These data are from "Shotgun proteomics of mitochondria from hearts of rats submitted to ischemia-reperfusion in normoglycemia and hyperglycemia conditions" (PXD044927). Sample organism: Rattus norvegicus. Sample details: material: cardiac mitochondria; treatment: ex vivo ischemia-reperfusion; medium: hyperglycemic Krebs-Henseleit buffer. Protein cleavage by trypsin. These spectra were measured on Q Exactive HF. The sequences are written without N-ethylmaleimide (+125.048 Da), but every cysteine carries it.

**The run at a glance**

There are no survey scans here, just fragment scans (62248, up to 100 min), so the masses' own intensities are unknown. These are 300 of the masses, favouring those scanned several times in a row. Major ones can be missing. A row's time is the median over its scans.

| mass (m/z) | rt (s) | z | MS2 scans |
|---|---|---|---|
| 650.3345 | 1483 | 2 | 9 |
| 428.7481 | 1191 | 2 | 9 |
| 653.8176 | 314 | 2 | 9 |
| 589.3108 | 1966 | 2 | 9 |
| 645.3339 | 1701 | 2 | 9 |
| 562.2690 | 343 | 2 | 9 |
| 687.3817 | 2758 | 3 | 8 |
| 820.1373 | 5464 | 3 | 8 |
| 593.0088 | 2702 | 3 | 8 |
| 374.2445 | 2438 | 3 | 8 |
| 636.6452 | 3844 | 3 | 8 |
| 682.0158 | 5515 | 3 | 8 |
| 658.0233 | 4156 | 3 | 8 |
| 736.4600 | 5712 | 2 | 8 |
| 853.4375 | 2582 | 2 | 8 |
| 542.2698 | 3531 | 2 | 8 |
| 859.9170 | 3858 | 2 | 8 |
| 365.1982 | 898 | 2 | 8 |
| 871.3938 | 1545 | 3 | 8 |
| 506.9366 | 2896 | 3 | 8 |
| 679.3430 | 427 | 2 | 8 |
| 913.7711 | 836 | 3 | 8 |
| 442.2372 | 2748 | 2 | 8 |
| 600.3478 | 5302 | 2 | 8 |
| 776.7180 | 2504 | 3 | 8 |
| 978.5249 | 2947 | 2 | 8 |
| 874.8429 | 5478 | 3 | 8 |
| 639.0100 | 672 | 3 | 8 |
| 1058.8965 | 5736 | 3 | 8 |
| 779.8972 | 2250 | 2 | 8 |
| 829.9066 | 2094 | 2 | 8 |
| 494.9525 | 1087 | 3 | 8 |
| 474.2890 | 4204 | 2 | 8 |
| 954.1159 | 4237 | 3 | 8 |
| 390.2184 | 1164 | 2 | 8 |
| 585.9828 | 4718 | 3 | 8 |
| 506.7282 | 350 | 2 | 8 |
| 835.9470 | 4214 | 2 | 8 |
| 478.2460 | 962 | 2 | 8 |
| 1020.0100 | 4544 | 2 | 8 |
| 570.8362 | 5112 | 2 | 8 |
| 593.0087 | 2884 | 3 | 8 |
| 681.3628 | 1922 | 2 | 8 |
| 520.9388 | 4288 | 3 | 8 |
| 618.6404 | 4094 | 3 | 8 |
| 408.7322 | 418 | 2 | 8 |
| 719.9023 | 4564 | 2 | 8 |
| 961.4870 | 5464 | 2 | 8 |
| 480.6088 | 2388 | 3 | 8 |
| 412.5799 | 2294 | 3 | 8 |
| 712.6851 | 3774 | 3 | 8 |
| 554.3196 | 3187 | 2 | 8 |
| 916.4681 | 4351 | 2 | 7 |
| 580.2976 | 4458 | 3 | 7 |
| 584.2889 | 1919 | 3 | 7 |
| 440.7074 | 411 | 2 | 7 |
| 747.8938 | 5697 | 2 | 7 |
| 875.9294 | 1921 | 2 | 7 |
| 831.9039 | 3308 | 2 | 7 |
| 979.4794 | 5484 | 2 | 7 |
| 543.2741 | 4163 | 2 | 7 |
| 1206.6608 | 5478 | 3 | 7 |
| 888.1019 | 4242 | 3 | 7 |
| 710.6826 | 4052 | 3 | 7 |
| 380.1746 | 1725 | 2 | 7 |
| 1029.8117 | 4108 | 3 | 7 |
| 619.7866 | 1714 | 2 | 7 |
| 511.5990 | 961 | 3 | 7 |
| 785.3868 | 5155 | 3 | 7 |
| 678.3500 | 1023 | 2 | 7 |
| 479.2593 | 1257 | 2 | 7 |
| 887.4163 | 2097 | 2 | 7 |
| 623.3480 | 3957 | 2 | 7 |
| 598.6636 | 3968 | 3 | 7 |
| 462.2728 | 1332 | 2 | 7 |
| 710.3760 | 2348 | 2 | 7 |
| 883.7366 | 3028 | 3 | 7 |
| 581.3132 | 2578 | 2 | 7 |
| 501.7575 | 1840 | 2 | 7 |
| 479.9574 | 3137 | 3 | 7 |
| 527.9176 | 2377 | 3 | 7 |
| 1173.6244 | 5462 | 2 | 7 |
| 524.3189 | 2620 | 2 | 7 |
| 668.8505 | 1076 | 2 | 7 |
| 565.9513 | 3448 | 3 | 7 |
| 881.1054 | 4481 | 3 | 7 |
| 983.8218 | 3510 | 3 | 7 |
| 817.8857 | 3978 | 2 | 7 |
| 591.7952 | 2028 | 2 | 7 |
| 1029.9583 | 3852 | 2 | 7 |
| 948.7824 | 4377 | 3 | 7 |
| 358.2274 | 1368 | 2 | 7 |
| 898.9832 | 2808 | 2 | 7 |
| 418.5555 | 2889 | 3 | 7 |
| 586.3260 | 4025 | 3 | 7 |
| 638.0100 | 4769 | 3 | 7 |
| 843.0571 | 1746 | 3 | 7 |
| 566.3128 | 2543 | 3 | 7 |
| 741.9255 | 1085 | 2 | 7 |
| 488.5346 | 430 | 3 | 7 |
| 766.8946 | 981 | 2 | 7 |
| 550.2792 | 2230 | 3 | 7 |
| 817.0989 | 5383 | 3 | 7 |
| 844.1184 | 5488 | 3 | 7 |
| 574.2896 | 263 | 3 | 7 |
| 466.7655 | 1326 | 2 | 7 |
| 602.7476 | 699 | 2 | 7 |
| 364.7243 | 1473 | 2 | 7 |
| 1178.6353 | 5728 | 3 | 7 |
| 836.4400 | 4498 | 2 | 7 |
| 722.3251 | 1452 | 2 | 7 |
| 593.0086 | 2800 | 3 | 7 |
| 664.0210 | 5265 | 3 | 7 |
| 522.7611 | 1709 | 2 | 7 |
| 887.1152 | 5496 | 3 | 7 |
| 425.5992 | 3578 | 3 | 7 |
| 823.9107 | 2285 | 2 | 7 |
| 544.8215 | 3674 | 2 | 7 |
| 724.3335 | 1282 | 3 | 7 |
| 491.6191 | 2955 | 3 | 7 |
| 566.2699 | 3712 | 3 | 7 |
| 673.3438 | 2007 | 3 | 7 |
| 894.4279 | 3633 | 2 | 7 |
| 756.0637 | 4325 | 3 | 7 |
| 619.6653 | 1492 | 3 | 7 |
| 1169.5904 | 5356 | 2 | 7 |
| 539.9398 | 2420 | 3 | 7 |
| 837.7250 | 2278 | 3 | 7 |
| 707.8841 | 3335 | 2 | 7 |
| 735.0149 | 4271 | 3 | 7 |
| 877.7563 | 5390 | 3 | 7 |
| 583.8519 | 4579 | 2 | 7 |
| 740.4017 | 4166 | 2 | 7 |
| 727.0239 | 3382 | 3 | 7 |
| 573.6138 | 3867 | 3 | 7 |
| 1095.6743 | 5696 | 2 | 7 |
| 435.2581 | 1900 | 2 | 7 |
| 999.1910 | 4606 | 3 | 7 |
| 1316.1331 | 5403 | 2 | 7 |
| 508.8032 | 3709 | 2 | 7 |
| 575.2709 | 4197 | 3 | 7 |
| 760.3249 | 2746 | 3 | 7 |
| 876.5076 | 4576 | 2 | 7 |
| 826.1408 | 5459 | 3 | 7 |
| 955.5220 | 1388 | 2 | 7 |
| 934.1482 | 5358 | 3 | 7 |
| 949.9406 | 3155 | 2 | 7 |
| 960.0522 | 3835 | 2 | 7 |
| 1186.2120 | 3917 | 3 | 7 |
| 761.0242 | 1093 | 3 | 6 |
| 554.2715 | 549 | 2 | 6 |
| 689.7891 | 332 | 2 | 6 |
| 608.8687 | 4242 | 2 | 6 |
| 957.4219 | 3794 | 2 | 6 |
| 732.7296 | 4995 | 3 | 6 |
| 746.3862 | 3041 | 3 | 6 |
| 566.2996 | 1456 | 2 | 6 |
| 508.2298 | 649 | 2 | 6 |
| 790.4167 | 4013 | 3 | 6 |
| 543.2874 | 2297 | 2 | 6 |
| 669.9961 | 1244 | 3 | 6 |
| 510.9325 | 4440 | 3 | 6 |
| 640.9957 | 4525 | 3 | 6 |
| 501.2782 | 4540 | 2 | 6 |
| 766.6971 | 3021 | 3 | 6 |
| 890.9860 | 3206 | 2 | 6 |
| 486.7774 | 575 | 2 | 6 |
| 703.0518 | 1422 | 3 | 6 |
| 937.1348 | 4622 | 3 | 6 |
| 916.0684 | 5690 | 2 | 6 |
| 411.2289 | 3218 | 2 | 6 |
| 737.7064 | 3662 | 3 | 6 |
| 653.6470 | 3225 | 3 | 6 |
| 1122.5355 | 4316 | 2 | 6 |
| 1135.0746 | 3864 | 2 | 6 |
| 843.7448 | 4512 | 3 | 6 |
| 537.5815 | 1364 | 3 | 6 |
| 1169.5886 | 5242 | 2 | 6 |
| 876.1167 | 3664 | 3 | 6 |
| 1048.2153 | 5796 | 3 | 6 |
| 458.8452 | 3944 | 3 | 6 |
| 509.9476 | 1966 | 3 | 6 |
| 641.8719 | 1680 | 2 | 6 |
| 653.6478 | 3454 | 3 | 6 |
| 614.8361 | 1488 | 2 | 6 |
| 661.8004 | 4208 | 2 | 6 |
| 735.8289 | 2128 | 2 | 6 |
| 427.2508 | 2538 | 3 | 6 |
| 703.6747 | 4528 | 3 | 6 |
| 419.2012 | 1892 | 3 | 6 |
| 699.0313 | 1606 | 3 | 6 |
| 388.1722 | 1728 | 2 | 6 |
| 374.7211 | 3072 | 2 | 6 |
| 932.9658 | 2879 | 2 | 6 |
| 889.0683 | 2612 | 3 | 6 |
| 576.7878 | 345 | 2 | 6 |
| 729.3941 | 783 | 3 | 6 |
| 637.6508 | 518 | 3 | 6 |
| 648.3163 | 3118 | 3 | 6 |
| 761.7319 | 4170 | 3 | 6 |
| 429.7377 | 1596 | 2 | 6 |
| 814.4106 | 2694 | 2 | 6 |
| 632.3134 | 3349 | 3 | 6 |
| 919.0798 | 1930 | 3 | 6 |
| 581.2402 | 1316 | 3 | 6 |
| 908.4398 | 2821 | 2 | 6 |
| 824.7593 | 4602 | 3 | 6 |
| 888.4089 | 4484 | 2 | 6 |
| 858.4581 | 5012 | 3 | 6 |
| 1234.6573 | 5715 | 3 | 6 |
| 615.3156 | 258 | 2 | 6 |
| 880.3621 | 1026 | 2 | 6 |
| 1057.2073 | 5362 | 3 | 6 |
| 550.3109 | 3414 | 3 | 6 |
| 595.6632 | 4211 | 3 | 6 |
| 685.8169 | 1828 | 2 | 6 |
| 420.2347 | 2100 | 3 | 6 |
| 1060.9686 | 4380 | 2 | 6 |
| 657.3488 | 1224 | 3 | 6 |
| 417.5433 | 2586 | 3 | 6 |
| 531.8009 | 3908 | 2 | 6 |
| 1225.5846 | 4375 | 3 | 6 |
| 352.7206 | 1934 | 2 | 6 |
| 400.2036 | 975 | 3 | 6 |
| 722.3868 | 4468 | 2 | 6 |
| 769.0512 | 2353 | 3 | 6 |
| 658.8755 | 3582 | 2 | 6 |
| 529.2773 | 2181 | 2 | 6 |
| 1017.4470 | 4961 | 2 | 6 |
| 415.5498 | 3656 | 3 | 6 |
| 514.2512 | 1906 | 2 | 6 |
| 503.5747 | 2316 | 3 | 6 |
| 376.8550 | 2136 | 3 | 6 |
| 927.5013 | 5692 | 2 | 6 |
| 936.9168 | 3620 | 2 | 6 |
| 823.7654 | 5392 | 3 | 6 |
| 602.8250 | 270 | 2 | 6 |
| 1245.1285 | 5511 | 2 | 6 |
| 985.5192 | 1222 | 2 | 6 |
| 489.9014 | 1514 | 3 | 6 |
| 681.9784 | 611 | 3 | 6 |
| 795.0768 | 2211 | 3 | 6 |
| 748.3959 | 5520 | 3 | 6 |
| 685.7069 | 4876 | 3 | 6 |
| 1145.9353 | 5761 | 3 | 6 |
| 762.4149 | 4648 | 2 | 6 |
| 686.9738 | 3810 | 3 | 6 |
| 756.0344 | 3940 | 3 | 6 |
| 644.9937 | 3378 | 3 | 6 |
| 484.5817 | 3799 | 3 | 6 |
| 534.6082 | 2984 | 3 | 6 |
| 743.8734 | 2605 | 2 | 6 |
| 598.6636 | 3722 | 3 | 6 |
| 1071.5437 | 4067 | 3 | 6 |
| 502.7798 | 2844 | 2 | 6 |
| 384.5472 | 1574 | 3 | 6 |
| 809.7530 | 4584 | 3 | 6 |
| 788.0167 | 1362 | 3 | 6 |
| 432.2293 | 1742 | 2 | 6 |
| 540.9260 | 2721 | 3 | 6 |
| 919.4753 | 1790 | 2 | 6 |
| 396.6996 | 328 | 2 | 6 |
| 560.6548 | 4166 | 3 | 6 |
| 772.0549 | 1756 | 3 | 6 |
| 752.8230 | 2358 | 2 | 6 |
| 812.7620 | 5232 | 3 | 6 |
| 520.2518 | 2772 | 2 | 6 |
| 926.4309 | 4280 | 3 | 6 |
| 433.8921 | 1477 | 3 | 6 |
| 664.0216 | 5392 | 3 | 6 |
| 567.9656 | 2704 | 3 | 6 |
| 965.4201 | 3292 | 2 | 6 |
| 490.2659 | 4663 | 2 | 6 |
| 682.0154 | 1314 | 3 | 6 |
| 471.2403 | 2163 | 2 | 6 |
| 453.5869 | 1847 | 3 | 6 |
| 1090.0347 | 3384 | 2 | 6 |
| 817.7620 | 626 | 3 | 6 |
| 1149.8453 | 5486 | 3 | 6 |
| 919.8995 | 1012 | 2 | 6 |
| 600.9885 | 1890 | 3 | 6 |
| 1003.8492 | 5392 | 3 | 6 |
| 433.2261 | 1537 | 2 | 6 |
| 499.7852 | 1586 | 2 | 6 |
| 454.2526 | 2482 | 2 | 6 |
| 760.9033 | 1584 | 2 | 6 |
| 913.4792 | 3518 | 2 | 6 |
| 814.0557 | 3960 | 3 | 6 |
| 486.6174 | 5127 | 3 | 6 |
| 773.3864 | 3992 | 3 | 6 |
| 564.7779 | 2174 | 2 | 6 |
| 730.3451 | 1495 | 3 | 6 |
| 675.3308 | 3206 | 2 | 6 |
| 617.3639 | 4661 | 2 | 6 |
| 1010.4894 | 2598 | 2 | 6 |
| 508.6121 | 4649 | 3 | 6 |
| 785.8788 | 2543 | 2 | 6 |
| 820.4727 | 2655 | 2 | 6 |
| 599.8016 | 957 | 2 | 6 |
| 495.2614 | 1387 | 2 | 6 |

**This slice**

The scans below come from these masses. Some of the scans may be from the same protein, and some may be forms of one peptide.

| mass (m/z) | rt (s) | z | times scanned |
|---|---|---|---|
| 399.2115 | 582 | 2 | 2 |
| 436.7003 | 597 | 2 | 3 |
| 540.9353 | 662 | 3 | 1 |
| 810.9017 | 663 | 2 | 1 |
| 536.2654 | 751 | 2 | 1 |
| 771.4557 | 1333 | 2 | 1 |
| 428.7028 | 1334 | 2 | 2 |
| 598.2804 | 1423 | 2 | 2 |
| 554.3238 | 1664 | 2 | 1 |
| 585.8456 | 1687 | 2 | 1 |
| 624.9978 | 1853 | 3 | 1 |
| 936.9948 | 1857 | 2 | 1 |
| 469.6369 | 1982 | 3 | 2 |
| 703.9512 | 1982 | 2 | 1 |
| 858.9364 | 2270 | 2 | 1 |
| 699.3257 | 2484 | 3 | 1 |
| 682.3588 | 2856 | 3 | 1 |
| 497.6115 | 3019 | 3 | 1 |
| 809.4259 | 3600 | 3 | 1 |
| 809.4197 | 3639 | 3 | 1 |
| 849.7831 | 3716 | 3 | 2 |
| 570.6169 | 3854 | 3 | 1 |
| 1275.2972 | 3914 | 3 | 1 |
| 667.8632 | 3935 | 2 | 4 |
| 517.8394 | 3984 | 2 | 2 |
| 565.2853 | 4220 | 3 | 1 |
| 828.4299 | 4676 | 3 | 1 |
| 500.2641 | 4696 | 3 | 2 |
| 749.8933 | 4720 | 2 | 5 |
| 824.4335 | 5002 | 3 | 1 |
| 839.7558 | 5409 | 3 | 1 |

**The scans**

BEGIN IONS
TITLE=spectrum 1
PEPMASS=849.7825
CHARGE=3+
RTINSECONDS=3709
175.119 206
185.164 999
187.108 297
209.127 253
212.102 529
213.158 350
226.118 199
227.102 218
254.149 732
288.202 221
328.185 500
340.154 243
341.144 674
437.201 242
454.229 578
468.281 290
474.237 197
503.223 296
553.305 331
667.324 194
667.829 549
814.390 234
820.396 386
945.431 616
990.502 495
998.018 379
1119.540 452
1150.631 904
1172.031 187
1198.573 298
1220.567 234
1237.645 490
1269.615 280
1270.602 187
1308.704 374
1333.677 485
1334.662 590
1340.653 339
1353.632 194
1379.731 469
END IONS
Possible sequences: {"NPELVPQNYIAASPSQSVVQHLR": "90%"}
From: von Willebrand factor A domain-containing protein 8 (Vwa8, A0A0G2K3W1)
Marked peaks: 175.119 y1+; 288.202 y2+; 1150.631 y10+; 1237.645 y11+; 1308.704 y12+; 1379.731 y13+; 998.018 y18++; 212.102 b2+; 341.144 b3+; 454.229 b4+; 553.305 b5+; 437.201 b4-NH3+; 503.223 int. PQNY

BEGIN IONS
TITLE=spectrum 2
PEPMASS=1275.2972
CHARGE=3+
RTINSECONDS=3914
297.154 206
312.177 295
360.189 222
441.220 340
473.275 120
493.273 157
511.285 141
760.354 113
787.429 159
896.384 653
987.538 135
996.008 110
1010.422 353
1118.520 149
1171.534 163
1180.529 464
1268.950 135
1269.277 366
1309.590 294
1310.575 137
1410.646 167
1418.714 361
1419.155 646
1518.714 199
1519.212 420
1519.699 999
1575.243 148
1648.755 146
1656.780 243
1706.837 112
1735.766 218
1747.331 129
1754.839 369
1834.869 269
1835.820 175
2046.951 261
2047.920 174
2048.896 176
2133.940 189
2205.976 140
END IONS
Possible sequences: {"EGKPVYISLPHFLHASPDVSEPIEGLNPNEDEHR via the M+1 peak": "99%"}
From: Platelet glycoprotein 4 (Cd36, Q07969)
Marked peaks: 312.177 y2+; 441.220 y3+; 896.384 y7+; 1010.422 y8+; 1180.529 y10+; 1309.590 y11+; 1519.699 y13+; 760.354 y13++; 1648.755 y14+; 1735.766 y15+; 1834.869 y16+; 2046.951 y18+; 2133.940 y19+; 1171.534 y21++; 1518.714 y27++; 1575.243 y28++; 1656.780 y29++; 1754.839 y31++; 511.285 b5+; 787.429 b7+; 987.538 b9+; 297.154 b3-H2O+; 493.273 b5-H2O+; 1747.331 b32-H2O++; 1268.950 precursor-H2O+++; 1269.277 precursor-NH3+++; 360.189 int. PVY; 473.275 int. PVYI; 1519.212 y27++ iso1

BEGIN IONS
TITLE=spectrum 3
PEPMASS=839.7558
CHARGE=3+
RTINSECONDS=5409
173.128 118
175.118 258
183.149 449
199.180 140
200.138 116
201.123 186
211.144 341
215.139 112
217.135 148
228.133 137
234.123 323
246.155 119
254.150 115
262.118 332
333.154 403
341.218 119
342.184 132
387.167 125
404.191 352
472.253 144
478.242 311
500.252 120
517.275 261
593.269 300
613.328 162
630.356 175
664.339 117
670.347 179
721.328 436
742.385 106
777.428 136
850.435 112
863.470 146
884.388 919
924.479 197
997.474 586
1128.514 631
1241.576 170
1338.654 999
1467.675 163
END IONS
Possible sequences: {"NFAALLGYSIEPIMLYQDMTAR": "99%"}
From: von Willebrand factor A domain-containing protein 8 (Vwa8, A0A0G2K3W1)
Marked peaks: 175.118 y1+; 246.155 y2+; 478.242 y4+; 593.269 y5+; 721.328 y6+; 884.388 y7+; 997.474 y8+; 1128.514 y9+; 1338.654 y11+; 262.118 b2+; 333.154 b3+; 404.191 b4+; 517.275 b5+; 630.356 b6+; 850.435 b8+; 387.167 b4-NH3+; 500.252 b5-NH3+; 613.328 b6-NH3+; 670.347 b7-NH3+; 234.123 a2+; 173.128 int. SI-CO; 183.149 int. PI-CO; 201.123 int. SI; 211.144 int. PI; 342.184 int. PIM

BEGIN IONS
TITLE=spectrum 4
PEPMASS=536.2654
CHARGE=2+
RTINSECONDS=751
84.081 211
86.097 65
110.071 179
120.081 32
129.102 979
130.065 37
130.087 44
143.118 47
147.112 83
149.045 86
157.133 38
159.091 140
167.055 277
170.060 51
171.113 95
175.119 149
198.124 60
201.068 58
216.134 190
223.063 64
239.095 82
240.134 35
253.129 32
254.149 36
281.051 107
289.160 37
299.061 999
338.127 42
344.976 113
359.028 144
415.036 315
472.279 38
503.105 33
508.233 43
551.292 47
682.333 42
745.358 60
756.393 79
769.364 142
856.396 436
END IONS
Possible sequences: {"SKSSMFQTR": "99%"}
From: Platelet glycoprotein 4 (Cd36, Q07969)
Marked peaks: 175.119 y1+; 551.292 y4+; 682.333 y5+; 769.364 y6+; 856.396 y7+; 216.134 b2+; 198.124 b2-H2O+; 84.081 imm K-NH3; 120.081 imm F

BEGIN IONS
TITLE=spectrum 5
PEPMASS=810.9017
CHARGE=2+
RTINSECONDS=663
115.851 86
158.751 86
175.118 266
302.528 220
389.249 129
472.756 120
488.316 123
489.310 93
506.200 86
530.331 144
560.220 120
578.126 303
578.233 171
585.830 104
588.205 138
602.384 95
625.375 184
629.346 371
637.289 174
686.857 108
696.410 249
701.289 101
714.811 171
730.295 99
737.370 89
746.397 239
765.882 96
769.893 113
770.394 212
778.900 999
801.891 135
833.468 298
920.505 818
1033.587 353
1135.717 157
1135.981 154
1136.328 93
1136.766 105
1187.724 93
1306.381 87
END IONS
Possible sequences: {"M[Oxidation]TDSHISHAHVTIR": "99%"}
From: von Willebrand factor A domain-containing protein 8 (Vwa8, A0A0G2K3W1)
Marked peaks: 175.118 y1+; 389.249 y3+; 488.316 y4+; 625.375 y5+; 696.410 y6+; 833.468 y7+; 920.505 y8+; 1033.587 y9+; 585.830 y10++; 629.346 y11++; 686.857 y12++; 737.370 y13++; 588.205 b5+; 701.289 b6+; 637.289 b6-CH4SO+; 778.900 precursor-CH4SO++; 801.891 precursor-H2O++

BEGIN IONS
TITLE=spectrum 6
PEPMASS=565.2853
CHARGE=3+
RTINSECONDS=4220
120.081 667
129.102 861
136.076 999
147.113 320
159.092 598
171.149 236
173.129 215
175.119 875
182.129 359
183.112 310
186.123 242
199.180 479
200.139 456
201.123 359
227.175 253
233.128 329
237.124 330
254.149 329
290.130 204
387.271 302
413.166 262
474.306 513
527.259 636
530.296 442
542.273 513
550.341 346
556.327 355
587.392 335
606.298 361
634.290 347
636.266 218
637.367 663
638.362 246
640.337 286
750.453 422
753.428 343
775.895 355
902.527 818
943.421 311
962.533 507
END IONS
Possible sequences: {"WMYPYTVLLGHEGK": "90%"}
From: von Willebrand factor A domain-containing protein 8 (Vwa8, A0A0G2K3W1)
Marked peaks: 147.113 y1+; 527.259 y5+; 640.337 y6+; 753.428 y7+; 129.102 y1-H2O+; 186.123 y2-H2O+; 290.130 a2+; 136.076 imm Y; 159.092 imm W

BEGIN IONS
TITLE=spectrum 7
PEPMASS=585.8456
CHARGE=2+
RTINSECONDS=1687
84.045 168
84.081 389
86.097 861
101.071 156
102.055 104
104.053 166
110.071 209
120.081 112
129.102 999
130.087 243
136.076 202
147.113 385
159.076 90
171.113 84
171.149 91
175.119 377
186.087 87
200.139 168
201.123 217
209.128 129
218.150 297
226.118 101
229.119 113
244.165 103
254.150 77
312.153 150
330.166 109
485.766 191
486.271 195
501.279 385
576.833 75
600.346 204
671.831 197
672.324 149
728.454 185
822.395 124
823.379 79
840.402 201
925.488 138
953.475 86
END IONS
Possible sequences: {"EVTIKVPAGTR": "99%"}
From: von Willebrand factor A domain-containing protein 8 (Vwa8, A0A0G2K3W1)
Marked peaks: 175.119 y1+; 501.279 y5+; 600.346 y6+; 229.119 b2+; 330.166 b3+; 312.153 b3-H2O+; 102.055 a1+; 201.123 a2+; 226.118 int. PAG; 84.045 imm E-H2O; 84.081 imm K-NH3; 86.097 imm L/I

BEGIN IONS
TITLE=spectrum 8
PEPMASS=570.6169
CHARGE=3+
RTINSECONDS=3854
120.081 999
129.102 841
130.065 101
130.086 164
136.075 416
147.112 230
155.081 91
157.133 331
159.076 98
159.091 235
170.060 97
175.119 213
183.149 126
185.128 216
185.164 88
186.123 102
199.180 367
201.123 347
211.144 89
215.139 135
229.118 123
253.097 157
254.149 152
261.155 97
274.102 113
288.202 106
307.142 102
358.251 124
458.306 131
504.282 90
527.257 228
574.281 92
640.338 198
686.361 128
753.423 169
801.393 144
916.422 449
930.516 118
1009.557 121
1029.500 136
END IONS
Against scan 6, this peptide measures about 15.99 Da heavier. The peaks in common include that scan's y1+, y5+, y6+ and y7+.
Possible sequences: {"WM[Oxidation]YPYTVLLGHEGK": "90%"}
From: von Willebrand factor A domain-containing protein 8 (Vwa8, A0A0G2K3W1)
Marked peaks: 147.112 y1+; 527.257 y5+; 640.338 y6+; 753.423 y7+; 129.102 y1-H2O+; 130.086 y1-NH3+; 186.123 y2-H2O+; 136.075 imm Y; 159.091 imm W

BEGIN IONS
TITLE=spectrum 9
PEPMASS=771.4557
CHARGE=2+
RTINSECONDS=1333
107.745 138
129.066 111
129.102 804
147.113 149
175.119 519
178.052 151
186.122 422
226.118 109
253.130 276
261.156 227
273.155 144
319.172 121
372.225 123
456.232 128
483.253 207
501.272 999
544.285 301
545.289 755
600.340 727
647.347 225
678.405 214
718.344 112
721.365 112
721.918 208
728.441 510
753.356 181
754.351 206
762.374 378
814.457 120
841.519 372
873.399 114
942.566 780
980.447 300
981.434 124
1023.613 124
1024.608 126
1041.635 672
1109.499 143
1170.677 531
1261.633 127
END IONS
Possible sequences: {"VSGKEVTIKVPAGTR": "99%"}
From: von Willebrand factor A domain-containing protein 8 (Vwa8, A0A0G2K3W1)
Marked peaks: 175.119 y1+; 728.441 y7+; 841.519 y8+; 1170.677 y11+; 678.405 y13++; 721.918 y14++; 372.225 b4+; 501.272 b5+; 600.340 b6+; 814.457 b8+; 942.566 b9+; 1041.635 b10+; 226.118 b3-H2O+; 483.253 b5-H2O+; 1023.613 b10-H2O+; 1024.608 b10-NH3+; 129.066 int. AG; 186.122 int. GK; 273.155 int. SGK

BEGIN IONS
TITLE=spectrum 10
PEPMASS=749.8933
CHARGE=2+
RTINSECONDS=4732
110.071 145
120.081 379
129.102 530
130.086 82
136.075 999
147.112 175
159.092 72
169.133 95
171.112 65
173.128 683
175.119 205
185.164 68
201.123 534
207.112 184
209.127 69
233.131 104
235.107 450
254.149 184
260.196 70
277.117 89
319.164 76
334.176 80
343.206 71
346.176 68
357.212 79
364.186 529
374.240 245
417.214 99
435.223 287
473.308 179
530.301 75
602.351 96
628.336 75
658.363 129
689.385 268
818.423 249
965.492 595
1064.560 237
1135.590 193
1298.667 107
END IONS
Possible sequences: {"SIYAVFESEVNLK": "99%"}
From: Platelet glycoprotein 4 (Cd36, Q07969)
Marked peaks: 147.112 y1+; 260.196 y2+; 374.240 y3+; 473.308 y4+; 602.351 y5+; 689.385 y6+; 818.423 y7+; 965.492 y8+; 1064.560 y9+; 1135.590 y10+; 1298.667 y11+; 201.123 b2+; 364.186 b3+; 435.223 b4+; 129.102 y1-H2O+; 130.086 y1-NH3+; 357.212 y3-NH3+; 346.176 b3-H2O+; 417.214 b4-H2O+; 173.128 a2+; 171.112 int. AV; 207.112 int. YA-CO; 235.107 int. YA; 277.117 int. FE; 334.176 int. YAV; 120.081 imm F; 136.075 imm Y

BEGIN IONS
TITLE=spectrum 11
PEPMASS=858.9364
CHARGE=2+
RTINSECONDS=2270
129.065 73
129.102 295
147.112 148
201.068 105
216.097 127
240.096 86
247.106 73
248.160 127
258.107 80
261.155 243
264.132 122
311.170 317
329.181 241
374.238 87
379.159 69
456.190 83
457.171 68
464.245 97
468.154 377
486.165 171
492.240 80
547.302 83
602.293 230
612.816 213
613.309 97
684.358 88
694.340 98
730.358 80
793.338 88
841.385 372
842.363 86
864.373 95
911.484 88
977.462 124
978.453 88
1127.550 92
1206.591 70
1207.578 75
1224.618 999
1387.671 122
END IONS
Possible sequences: {"LSQYPSENLHDAITK via the M+1 peak": "99%"}
From: von Willebrand factor A domain-containing protein 8 (Vwa8, A0A0G2K3W1)
Marked peaks: 147.112 y1+; 248.160 y2+; 547.302 y5+; 684.358 y6+; 911.484 y8+; 1127.550 y10+; 1224.618 y11+; 612.816 y11++; 1387.671 y12+; 694.340 y12++; 329.181 b3+; 492.240 b4+; 129.102 y1-H2O+; 1206.591 y11-H2O+; 1207.578 y11-NH3+; 311.170 b3-H2O+; 464.245 a4+; 216.097 int. SQ; 379.159 int. SQY

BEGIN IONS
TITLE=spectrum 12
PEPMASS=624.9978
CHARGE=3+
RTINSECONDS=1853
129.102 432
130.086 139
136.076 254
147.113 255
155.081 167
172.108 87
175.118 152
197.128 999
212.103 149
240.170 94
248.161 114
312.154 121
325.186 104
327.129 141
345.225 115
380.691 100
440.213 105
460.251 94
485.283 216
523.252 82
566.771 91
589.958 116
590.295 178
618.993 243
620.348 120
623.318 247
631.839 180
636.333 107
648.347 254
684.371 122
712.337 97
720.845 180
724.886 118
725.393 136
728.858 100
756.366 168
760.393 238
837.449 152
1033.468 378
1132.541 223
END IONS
Possible sequences: {"RLSQYPSENLHDAITK via the M+1 peak": "90%"}
From: von Willebrand factor A domain-containing protein 8 (Vwa8, A0A0G2K3W1)
Marked peaks: 147.113 y1+; 248.161 y2+; 684.371 y6+; 485.283 b4+; 648.347 b5+; 720.845 b12++; 756.366 b13++; 129.102 y1-H2O+; 130.086 y1-NH3+; 712.337 b12-NH3++; 620.348 a5+; 136.076 imm Y

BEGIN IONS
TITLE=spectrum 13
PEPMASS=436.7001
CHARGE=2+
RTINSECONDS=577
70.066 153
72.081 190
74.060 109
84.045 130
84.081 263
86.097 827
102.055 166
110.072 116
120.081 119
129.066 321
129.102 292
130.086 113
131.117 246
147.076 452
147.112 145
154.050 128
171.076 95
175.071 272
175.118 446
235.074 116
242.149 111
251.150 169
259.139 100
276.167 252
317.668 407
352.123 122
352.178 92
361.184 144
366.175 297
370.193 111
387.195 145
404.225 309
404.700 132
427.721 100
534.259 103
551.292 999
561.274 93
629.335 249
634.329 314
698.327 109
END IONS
Possible sequences: {"SSM[Oxidation]FQTR": "99%"}
From: Platelet glycoprotein 4 (Cd36, Q07969)
Marked peaks: 175.118 y1+; 276.167 y2+; 404.225 y3+; 551.292 y4+; 698.327 y5+; 175.071 b2+; 259.139 y2-NH3+; 387.195 y3-NH3+; 634.329 y5-CH4SO+; 147.076 a2+; 404.700 precursor-CH4SO++; 74.060 imm T; 84.045 imm Q-NH3; 120.081 imm F

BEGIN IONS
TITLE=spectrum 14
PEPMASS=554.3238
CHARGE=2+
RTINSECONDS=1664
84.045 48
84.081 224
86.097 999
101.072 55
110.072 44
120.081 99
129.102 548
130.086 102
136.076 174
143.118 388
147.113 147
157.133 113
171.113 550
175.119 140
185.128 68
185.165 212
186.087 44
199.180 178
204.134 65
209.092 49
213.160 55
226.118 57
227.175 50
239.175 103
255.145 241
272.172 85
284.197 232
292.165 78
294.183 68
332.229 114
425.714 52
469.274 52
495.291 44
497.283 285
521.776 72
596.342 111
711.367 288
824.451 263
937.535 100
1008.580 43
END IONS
Possible sequences: {"VAIIDTYKGK": "99%"}
From: Platelet glycoprotein 4 (Cd36, Q07969)
Marked peaks: 147.113 y1+; 204.134 y2+; 332.229 y3+; 495.291 y4+; 596.342 y5+; 711.367 y6+; 824.451 y7+; 937.535 y8+; 469.274 y8++; 1008.580 y9+; 171.113 b2+; 284.197 b3+; 129.102 y1-H2O+; 130.086 y1-NH3+; 143.118 a2+; 157.133 int. AI-CO; 185.128 int. AI; 199.180 int. II-CO; 227.175 int. II; 292.165 int. YK; 84.081 imm K-NH3; 86.097 imm L/I; 136.076 imm Y

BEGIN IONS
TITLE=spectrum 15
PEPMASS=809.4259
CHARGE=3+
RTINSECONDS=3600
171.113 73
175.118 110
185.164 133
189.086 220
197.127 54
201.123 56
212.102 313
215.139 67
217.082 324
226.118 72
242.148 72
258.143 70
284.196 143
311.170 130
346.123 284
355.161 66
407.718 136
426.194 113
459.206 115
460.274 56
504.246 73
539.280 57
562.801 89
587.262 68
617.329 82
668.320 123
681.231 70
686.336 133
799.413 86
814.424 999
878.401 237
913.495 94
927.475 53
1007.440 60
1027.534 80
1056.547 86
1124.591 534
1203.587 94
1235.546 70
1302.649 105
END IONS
Possible sequences: {"SEELQVIKEM[Oxidation]VPNVPQEALEK": "90%"}
From: von Willebrand factor A domain-containing protein 8 (Vwa8, A0A0G2K3W1)
Marked peaks: 460.274 y4+; 814.424 y7+; 407.718 y7++; 913.495 y8+; 1027.534 y9+; 1124.591 y10+; 562.801 y10++; 217.082 b2+; 346.123 b3+; 459.206 b4+; 587.262 b5+; 686.336 b6+; 799.413 b7+; 1056.547 b9+; 1203.587 b10+; 1302.649 b11+; 258.143 y2-H2O+; 668.320 b6-H2O+; 189.086 a2+; 197.127 int. VP; 212.102 int. PN; 226.118 int. PQ; 242.148 int. LQ; 311.170 int. VPN; 355.161 int. PQE; 426.194 int. PQEA; 504.246 int. KEM[Oxidation]V; 539.280 int. PQEAL

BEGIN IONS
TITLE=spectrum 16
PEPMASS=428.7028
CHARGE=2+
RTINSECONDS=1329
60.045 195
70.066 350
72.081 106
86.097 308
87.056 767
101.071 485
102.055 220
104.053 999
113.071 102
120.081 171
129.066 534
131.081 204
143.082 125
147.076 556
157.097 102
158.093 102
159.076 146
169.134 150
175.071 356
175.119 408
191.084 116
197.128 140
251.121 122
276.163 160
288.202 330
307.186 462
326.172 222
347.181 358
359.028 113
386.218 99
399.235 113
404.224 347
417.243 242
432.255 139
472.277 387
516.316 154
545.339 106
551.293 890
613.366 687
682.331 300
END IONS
Compared with scan 13, the neutral mass is about 15.99 Da lighter. Shared peaks include scan 13's b2+, y1+, y2+, y3+ and y4+. Moved by the same mass: that scan's y5+ to 682.331.
Possible sequences: {"SSMFQTR": "99%"}
From: Platelet glycoprotein 4 (Cd36, Q07969)
Marked peaks: 175.119 y1+; 276.163 y2+; 404.224 y3+; 551.293 y4+; 682.331 y5+; 175.071 b2+; 158.093 y1-NH3+; 386.218 y3-H2O+; 60.045 a1+; 147.076 a2+; 101.071 imm Q; 104.053 imm M; 120.081 imm F

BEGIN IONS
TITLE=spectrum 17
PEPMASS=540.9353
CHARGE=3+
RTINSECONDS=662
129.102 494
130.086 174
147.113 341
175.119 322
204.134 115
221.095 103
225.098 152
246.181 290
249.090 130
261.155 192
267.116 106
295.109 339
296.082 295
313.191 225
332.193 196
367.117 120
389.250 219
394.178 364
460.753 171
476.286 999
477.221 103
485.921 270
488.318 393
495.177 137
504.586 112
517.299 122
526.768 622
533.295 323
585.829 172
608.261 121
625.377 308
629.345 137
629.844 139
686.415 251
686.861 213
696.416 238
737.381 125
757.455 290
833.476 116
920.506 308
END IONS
Same neutral mass as scan 5, at another charge and at about the same time. Shared peaks include that scan's y5+, y6+, y7+, y8+, y10++, y11++, y12++ and y13++.
Possible sequences: {"M[Oxidation]TDSHISHAHVTIR": "99%"}
From: von Willebrand factor A domain-containing protein 8 (Vwa8, A0A0G2K3W1)
Marked peaks: 175.119 y1+; 389.250 y3+; 488.318 y4+; 625.377 y5+; 313.191 y5++; 696.416 y6+; 833.476 y7+; 920.506 y8+; 460.753 y8++; 517.299 y9++; 585.829 y10++; 629.345 y11++; 686.861 y12++; 737.381 y13++; 249.090 b2+; 221.095 a2+; 629.844 y11++ iso1

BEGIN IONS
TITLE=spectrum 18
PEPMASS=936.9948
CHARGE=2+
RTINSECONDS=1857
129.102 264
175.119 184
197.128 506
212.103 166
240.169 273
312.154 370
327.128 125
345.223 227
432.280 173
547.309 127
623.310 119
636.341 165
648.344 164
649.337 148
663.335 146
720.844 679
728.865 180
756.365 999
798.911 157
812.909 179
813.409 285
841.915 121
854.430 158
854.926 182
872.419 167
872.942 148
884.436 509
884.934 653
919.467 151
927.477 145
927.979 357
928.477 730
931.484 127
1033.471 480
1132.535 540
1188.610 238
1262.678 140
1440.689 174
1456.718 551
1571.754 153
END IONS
Possible sequences: {"RLSQYPSENLHDAITK via the M+1 peak": "80%"}
From: von Willebrand factor A domain-containing protein 8 (Vwa8, A0A0G2K3W1), if the peptide is right
Marked peaks: 432.280 y4+; 547.309 y5+; 648.344 b5+; 1188.610 b10+; 663.335 b11++; 1440.689 b12+; 720.844 b12++; 756.365 b13++; 812.909 b14++; 129.102 y1-H2O+; 854.430 b15-H2O++; 854.926 b15-NH3++; 927.477 precursor-H2O++; 927.979 precursor-NH3++; 813.409 b14++ iso1; 928.477 precursor-NH3++ iso1

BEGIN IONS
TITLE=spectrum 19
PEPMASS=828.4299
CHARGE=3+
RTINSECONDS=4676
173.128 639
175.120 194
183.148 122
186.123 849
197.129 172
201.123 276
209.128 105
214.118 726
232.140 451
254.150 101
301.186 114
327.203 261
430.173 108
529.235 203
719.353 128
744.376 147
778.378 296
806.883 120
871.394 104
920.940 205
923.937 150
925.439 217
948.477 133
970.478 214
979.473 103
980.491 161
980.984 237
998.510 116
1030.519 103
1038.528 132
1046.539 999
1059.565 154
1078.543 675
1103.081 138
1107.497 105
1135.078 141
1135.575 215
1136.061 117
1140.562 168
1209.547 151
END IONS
Possible sequences: {"NVLPVLNNLLENREM[Oxidation]QLEDGR via the M+1 peak": "90%"}
From: von Willebrand factor A domain-containing protein 8 (Vwa8, A0A0G2K3W1)
Marked peaks: 175.120 y1+; 232.140 y2+; 923.937 y15++; 980.491 y16++; 1078.543 y18++; 1135.078 y19++; 214.118 b2+; 327.203 b3+; 948.477 y16-CH4SO++; 1046.539 y18-CH4SO++; 1103.081 y19-CH4SO++; 1059.565 b18-H2O++; 186.123 a2+; 529.235 int. ENRE; 1135.575 y19++ iso1

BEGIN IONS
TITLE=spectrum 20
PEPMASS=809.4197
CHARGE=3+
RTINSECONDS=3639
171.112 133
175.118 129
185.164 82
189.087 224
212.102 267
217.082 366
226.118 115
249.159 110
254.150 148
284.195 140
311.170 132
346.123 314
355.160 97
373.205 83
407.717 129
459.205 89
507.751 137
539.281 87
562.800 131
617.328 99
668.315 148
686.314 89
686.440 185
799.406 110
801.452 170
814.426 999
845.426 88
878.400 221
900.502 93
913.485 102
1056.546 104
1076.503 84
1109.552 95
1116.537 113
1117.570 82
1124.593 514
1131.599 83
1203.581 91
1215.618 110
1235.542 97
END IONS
Same precursor as scan 15. Recurring here: scan 15's b7+, b9+, b10+, y7+, y7++, y8+, y10+ and y10++.
Possible sequences: {"SEELQVIKEM[Oxidation]VPNVPQEALEK": "90%"}
From: von Willebrand factor A domain-containing protein 8 (Vwa8, A0A0G2K3W1)
Marked peaks: 814.426 y7+; 407.717 y7++; 913.485 y8+; 1124.593 y10+; 562.800 y10++; 217.082 b2+; 346.123 b3+; 459.205 b4+; 799.406 b7+; 1056.546 b9+; 1203.581 b10+; 668.315 b6-H2O+; 189.087 a2+; 212.102 int. PN; 226.118 int. PQ; 311.170 int. VPN; 355.160 int. PQE; 539.281 int. PQEAL

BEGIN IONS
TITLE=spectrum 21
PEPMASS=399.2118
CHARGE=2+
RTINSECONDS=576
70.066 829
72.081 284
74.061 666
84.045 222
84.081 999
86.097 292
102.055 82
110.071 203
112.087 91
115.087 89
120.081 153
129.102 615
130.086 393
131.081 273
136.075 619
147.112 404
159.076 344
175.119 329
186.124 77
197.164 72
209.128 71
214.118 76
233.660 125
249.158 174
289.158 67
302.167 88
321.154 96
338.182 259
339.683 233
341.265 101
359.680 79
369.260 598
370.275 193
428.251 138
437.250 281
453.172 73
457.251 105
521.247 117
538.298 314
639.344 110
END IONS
Possible sequences: {"TGTTVYR": "99%"}
From: Platelet glycoprotein 4 (Cd36, Q07969)
Marked peaks: 175.119 y1+; 338.182 y2+; 437.250 y3+; 538.298 y4+; 639.344 y5+; 159.076 b2+; 321.154 y2-NH3+; 339.683 y6-H2O++; 74.061 a1+; 131.081 a2+; 72.081 imm V; 112.087 imm R-NH3; 136.075 imm Y

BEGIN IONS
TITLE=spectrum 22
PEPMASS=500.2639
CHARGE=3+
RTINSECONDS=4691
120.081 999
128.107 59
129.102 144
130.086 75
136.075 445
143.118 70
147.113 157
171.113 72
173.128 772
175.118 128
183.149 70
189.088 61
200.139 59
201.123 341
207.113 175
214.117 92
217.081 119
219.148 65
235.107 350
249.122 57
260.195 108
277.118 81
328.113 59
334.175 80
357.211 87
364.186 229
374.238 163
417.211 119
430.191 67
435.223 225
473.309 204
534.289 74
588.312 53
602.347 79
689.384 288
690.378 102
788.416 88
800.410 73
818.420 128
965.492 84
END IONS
The same neutral mass as scan 10, at another charge. Recurring here: that scan's y1+, y2+, y3+, y4+, y5+, y6+, y7+ and y8+.
Possible sequences: {"SIYAVFESEVNLK": "99%"}
From: Platelet glycoprotein 4 (Cd36, Q07969)
Marked peaks: 147.113 y1+; 260.195 y2+; 374.238 y3+; 473.309 y4+; 602.347 y5+; 689.384 y6+; 818.420 y7+; 965.492 y8+; 201.123 b2+; 364.186 b3+; 435.223 b4+; 534.289 b5+; 129.102 y1-H2O+; 130.086 y1-NH3+; 357.211 y3-NH3+; 800.410 y7-H2O+; 417.211 b4-H2O+; 173.128 a2+; 143.118 int. AV-CO; 171.113 int. AV; 189.088 int. ES-CO; 207.113 int. YA-CO; 214.117 int. VN; 217.081 int. ES; 235.107 int. YA; 249.122 int. FE-CO; 277.118 int. FE; 334.175 int. YAV; 430.191 int. SEVN; 120.081 imm F; 136.075 imm Y

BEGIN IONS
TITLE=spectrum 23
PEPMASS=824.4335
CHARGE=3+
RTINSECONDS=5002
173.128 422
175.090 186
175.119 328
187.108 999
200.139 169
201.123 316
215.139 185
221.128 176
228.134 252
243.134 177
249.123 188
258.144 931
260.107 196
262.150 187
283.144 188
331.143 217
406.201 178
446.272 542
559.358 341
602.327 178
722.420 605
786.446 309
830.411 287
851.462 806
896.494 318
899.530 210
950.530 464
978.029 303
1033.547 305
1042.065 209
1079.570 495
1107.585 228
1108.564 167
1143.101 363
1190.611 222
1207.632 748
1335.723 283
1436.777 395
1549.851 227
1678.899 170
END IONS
Possible sequences: {"SVAMQYLELTKQEVEYIALSR": "99%"}
From: von Willebrand factor A domain-containing protein 8 (Vwa8, A0A0G2K3W1)
Marked peaks: 175.119 y1+; 262.150 y2+; 446.272 y4+; 559.358 y5+; 722.420 y6+; 851.462 y7+; 950.530 y8+; 1079.570 y9+; 1207.632 y10+; 1335.723 y11+; 1436.777 y12+; 1549.851 y13+; 1678.899 y14+; 896.494 y15++; 978.029 y16++; 1042.065 y17++; 1107.585 y18++; 1143.101 y19++; 187.108 b2+; 258.144 b3+; 1190.611 y10-NH3+; 1033.547 y17-NH3++; 173.128 int. LS-CO; 201.123 int. LS; 215.139 int. LT; 243.134 int. LE; 260.107 int. MQ; 331.143 int. AMQ

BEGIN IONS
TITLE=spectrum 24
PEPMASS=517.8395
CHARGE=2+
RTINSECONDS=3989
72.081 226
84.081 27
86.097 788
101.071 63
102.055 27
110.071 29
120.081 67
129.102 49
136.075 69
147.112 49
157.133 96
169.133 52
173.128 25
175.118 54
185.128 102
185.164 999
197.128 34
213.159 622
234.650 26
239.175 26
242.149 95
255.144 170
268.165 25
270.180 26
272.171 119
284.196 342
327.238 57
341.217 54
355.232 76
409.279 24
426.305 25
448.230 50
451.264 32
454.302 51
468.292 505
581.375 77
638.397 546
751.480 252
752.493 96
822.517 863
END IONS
Possible sequences: {"VIALGLPVPR": "99%"}
From: von Willebrand factor A domain-containing protein 8 (Vwa8, A0A0G2K3W1)
Marked peaks: 175.118 y1+; 272.171 y2+; 468.292 y4+; 581.375 y5+; 638.397 y6+; 751.480 y7+; 822.517 y8+; 213.159 b2+; 284.196 b3+; 454.302 b5+; 255.144 y2-NH3+; 451.264 y4-NH3+; 185.164 a2+; 426.305 a5+; 157.133 int. IA-CO; 169.133 int. PV-CO; 185.128 int. IA; 197.128 int. PV; 242.149 int. ALG; 268.165 int. GLP; 355.232 int. IALG; 72.081 imm V; 86.097 imm L/I

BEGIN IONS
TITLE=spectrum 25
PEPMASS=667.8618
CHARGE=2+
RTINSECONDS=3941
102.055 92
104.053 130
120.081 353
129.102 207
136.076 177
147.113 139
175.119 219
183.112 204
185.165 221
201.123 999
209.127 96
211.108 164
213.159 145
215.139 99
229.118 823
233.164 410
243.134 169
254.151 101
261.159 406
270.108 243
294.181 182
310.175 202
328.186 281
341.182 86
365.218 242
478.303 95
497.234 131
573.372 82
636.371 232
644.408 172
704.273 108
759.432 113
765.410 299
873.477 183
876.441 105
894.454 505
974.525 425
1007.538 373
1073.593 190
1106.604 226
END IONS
Possible sequences: {"EVVLEEGTIAFK": "99%"}
From: Platelet glycoprotein 4 (Cd36, Q07969)
Marked peaks: 147.113 y1+; 294.181 y2+; 365.218 y3+; 478.303 y4+; 636.371 y6+; 765.410 y7+; 894.454 y8+; 1007.538 y9+; 1106.604 y10+; 229.118 b2+; 328.186 b3+; 129.102 y1-H2O+; 876.441 y8-H2O+; 211.108 b2-H2O+; 310.175 b3-H2O+; 102.055 a1+; 201.123 a2+; 185.165 int. VL-CO; 213.159 int. VL; 215.139 int. TI; 243.134 int. LE; 120.081 imm F

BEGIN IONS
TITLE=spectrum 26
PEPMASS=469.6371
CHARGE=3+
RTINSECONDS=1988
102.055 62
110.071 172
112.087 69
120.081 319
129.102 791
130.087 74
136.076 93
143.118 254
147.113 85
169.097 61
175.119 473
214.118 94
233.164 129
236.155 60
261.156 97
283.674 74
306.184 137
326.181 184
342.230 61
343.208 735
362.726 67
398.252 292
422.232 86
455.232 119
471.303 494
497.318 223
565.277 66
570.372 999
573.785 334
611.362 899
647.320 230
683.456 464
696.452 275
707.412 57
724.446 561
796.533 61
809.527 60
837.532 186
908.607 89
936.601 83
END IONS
Possible sequences: {"RLQVNILVKPAR": "99%"}
From: Platelet glycoprotein 4 (Cd36, Q07969)
Marked peaks: 175.119 y1+; 343.208 y3+; 471.303 y4+; 236.155 y4++; 570.372 y5+; 683.456 y6+; 342.230 y6++; 796.533 y7+; 398.252 b3+; 497.318 b4+; 611.362 b5+; 306.184 b5++; 724.446 b6+; 362.726 b6++; 837.532 b7+; 936.601 b8+; 326.181 y3-NH3+; 696.452 a6+; 908.607 a8+; 169.097 int. PA; 214.118 int. VN; 112.087 imm R-NH3

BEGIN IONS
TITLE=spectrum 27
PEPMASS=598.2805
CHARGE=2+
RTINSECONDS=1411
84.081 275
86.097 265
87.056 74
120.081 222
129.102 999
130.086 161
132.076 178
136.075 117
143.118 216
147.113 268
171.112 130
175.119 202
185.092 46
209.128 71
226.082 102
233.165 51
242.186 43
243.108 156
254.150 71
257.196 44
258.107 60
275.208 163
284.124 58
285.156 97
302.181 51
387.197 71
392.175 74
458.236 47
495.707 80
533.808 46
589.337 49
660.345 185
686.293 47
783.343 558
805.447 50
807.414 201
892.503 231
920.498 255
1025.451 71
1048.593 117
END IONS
Possible sequences: {"AVNQPCAPDR": "99%"}
From: von Willebrand factor A domain-containing protein 8 (Vwa8, A0A0G2K3W1)
Marked peaks: 175.119 y1+; 387.197 y3+; 458.236 y4+; 686.293 y5+; 783.343 y6+; 392.175 y6++; 1025.451 y8+; 171.112 b2+; 285.156 b3+; 143.118 a2+; 284.124 int. APD; 87.056 imm N
Probably mixed in: RVFQEFIKK, charge 2, m/z 597.85; its peaks: 147.113 y1+; 275.208 y2+; 660.345 b5+; 807.414 b6+; 920.498 b7+; 1048.593 b8+

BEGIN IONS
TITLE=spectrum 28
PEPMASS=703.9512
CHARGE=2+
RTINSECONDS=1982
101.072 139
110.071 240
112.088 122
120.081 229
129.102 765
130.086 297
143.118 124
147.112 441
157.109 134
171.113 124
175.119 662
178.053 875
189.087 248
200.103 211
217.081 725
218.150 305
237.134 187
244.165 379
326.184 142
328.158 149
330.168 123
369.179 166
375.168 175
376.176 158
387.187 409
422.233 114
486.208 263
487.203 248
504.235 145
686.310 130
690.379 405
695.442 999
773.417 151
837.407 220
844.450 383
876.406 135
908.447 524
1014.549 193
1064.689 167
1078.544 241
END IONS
Possible sequences: {"RLQVNILVKPAR": "60%"}
From: Platelet glycoprotein 4 (Cd36, Q07969), if the peptide is right
Marked peaks: 175.119 y1+; 1064.689 b9+; 157.109 y1-H2O+; 326.184 y3-NH3+; 695.442 precursor-NH3++; 101.072 imm Q; 112.088 imm R-NH3
Probably mixed in: SEIGIAM[Oxidation]GSGTAVAK, charge 2, m/z 704.36; its peaks: 147.112 y1+; 217.081 b2+; 218.150 y2+; 330.168 b3+; 387.187 b4+; 690.379 y8+; 908.447 y10+

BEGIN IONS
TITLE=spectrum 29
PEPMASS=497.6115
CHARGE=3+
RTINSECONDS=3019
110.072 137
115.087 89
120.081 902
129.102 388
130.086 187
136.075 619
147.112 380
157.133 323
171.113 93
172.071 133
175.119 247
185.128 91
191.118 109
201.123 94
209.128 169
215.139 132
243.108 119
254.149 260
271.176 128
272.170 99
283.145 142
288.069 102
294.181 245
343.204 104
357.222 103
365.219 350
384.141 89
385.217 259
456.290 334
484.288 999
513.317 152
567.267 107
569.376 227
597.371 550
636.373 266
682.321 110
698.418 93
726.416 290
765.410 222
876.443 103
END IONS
Compared with scan 25, the neutral mass is about 156.10 Da heavier. Recurring here: scan 25's y1+, y2+, y3+, y6+ and y7+. Moved by the same mass: that scan's b2+ to 385.217 (b3+ here), b3+ to 484.288 (b4+ here).
Possible sequences: {"REVVLEEGTIAFK": "99%"}
From: Platelet glycoprotein 4 (Cd36, Q07969)
Marked peaks: 147.112 y1+; 294.181 y2+; 365.219 y3+; 636.373 y6+; 765.410 y7+; 385.217 b3+; 484.288 b4+; 597.371 b5+; 726.416 b6+; 129.102 y1-H2O+; 130.086 y1-NH3+; 876.443 y8-H2O+; 357.222 a3+; 456.290 a4+; 569.376 a5+; 698.418 a6+; 157.133 int. IA-CO; 185.128 int. IA; 215.139 int. TI; 120.081 imm F

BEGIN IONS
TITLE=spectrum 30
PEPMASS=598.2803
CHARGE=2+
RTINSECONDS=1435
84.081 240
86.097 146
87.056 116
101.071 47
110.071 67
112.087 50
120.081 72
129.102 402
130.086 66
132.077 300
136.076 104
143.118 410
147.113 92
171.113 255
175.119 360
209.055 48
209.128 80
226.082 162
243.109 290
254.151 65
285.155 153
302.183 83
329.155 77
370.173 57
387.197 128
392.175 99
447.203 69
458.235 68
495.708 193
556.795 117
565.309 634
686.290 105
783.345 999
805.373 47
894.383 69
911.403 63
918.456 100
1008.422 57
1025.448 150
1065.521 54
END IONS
Same precursor as scan 27 and at about the same time. Shared peaks include that scan's b3+, y1+, y3+, y4+, y5+, y6+, y6++ and y8+.
Possible sequences: {"AVNQPCAPDR": "99%"}
From: von Willebrand factor A domain-containing protein 8 (Vwa8, A0A0G2K3W1)
Marked peaks: 175.119 y1+; 387.197 y3+; 458.235 y4+; 686.290 y5+; 783.345 y6+; 392.175 y6++; 911.403 y7+; 1025.448 y8+; 171.113 b2+; 285.155 b3+; 370.173 y3-NH3+; 894.383 y7-NH3+; 447.203 y7-H2O++; 1008.422 y8-NH3+; 143.118 a2+; 243.109 int. NQ; 87.056 imm N; 101.071 imm Q; 112.087 imm R-NH3

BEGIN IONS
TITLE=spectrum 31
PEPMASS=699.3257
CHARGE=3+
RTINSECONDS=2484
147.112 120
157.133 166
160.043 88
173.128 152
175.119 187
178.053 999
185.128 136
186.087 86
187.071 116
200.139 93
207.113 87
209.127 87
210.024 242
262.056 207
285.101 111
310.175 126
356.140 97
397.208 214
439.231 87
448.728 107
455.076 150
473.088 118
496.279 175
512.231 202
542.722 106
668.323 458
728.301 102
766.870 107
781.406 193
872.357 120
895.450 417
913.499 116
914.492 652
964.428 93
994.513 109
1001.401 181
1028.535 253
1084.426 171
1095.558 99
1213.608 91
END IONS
Possible sequences: {"M[Oxidation]HAGVTDSGETVNIGDVSYK": "98%"}
From: von Willebrand factor A domain-containing protein 8 (Vwa8, A0A0G2K3W1)
Marked peaks: 147.112 y1+; 310.175 y2+; 397.208 y3+; 496.279 y4+; 668.323 y6+; 781.406 y7+; 895.450 y8+; 994.513 y9+; 1095.558 y10+; 285.101 b2+; 356.140 b3+; 512.231 b5+; 728.301 b7+; 872.357 b9+; 1001.401 b10+; 439.231 y8-H2O++; 1084.426 b11-H2O+; 542.722 b11-H2O++; 187.071 int. GE

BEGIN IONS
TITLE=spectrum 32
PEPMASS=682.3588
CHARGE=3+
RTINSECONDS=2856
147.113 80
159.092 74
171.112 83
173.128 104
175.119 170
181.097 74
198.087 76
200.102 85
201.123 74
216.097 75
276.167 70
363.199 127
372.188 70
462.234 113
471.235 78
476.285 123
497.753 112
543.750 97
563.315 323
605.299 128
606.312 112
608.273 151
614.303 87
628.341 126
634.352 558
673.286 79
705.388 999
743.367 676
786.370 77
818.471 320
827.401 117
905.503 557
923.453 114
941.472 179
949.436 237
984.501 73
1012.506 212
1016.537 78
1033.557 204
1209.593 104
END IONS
Possible sequences: {"LRETQDPTAQSLAASLSTR": "99%"}
From: von Willebrand factor A domain-containing protein 8 (Vwa8, A0A0G2K3W1)
Marked peaks: 175.119 y1+; 276.167 y2+; 363.199 y3+; 476.285 y4+; 563.315 y5+; 634.352 y6+; 705.388 y7+; 818.471 y8+; 905.503 y9+; 1033.557 y10+; 628.341 b5+; 743.367 b6+; 372.188 b6++; 941.472 b8+; 471.235 b8++; 1012.506 b9+; 614.303 b11++; 1016.537 y10-NH3+; 923.453 b8-H2O+; 462.234 b8-H2O++; 497.753 b9-H2O++; 1209.593 b11-H2O+; 605.299 b11-H2O++; 173.128 int. SL-CO; 198.087 int. QS-H2O; 200.102 int. AQ; 201.123 int. SL; 216.097 int. QS

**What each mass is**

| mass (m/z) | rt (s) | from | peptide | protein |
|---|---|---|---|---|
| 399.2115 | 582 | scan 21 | TGTTVYR | Cd36 |
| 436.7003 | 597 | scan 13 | SSM[Oxidation]FQTR | Cd36 |
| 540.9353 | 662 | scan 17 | M[Oxidation]TDSHISHAHVTIR | Vwa8 |
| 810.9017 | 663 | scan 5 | M[Oxidation]TDSHISHAHVTIR | Vwa8 |
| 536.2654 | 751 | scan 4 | SKSSMFQTR | Cd36 |
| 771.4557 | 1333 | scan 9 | VSGKEVTIKVPAGTR | Vwa8 |
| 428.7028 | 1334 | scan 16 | SSMFQTR | Cd36 |
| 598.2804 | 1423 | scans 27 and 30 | AVNQPCAPDR | Vwa8 |
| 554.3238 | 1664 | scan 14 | VAIIDTYKGK | Cd36 |
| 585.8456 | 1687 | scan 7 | EVTIKVPAGTR | Vwa8 |
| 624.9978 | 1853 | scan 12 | RLSQYPSENLHDAITK via the M+1 peak | Vwa8 |
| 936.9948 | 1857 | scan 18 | RLSQYPSENLHDAITK via the M+1 peak (uncertain) | Vwa8, if the peptide is right |
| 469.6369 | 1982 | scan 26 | RLQVNILVKPAR | Cd36 |
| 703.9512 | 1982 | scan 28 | RLQVNILVKPAR (uncertain) | Cd36, if the peptide is right |
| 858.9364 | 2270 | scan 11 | LSQYPSENLHDAITK via the M+1 peak | Vwa8 |
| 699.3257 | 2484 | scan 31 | M[Oxidation]HAGVTDSGETVNIGDVSYK | Vwa8 |
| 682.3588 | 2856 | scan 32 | LRETQDPTAQSLAASLSTR | Vwa8 |
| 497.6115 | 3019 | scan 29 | REVVLEEGTIAFK | Cd36 |
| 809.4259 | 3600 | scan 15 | SEELQVIKEM[Oxidation]VPNVPQEALEK | Vwa8 |
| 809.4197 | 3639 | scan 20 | SEELQVIKEM[Oxidation]VPNVPQEALEK | Vwa8 |
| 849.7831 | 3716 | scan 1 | NPELVPQNYIAASPSQSVVQHLR | Vwa8 |
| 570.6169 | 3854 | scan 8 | WM[Oxidation]YPYTVLLGHEGK | Vwa8 |
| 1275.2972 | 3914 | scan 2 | EGKPVYISLPHFLHASPDVSEPIEGLNPNEDEHR via the M+1 peak | Cd36 |
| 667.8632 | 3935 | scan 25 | EVVLEEGTIAFK | Cd36 |
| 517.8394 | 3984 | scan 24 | VIALGLPVPR | Vwa8 |
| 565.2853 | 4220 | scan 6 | WMYPYTVLLGHEGK | Vwa8 |
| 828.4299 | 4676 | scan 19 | NVLPVLNNLLENREM[Oxidation]QLEDGR via the M+1 peak | Vwa8 |
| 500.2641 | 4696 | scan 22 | SIYAVFESEVNLK | Cd36 |
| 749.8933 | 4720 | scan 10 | SIYAVFESEVNLK | Cd36 |
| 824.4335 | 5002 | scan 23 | SVAMQYLELTKQEVEYIALSR | Vwa8 |
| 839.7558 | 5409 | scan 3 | NFAALLGYSIEPIMLYQDMTAR | Vwa8 |

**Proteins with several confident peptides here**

- Scans 1, 3, 5, 6, 7, 8, 9, 11, 12, 15, 17, 19, 20, 23, 24, 27, 30, 31 and 32: 15 peptides of von Willebrand factor A domain-containing protein 8 (Vwa8, A0A0G2K3W1). These scans cover residues 46-65, 71-93, 117-137, 183-203, 237-246, 338-351, 381-419, 458-479, 613-633, 641-659 and 667-682 of its 1905 residues. Scan 18 may belong here too.
- Scans 2, 4, 10, 13, 14, 16, 21, 22, 25, 26 and 29: 9 peptides of Platelet glycoprotein 4 (Cd36, Q07969). These scans cover residues 40-52, 57-63, 165-173, 224-233, 274-286, 335-368 and 386-397 of its 472 residues. Scan 28 may belong here too.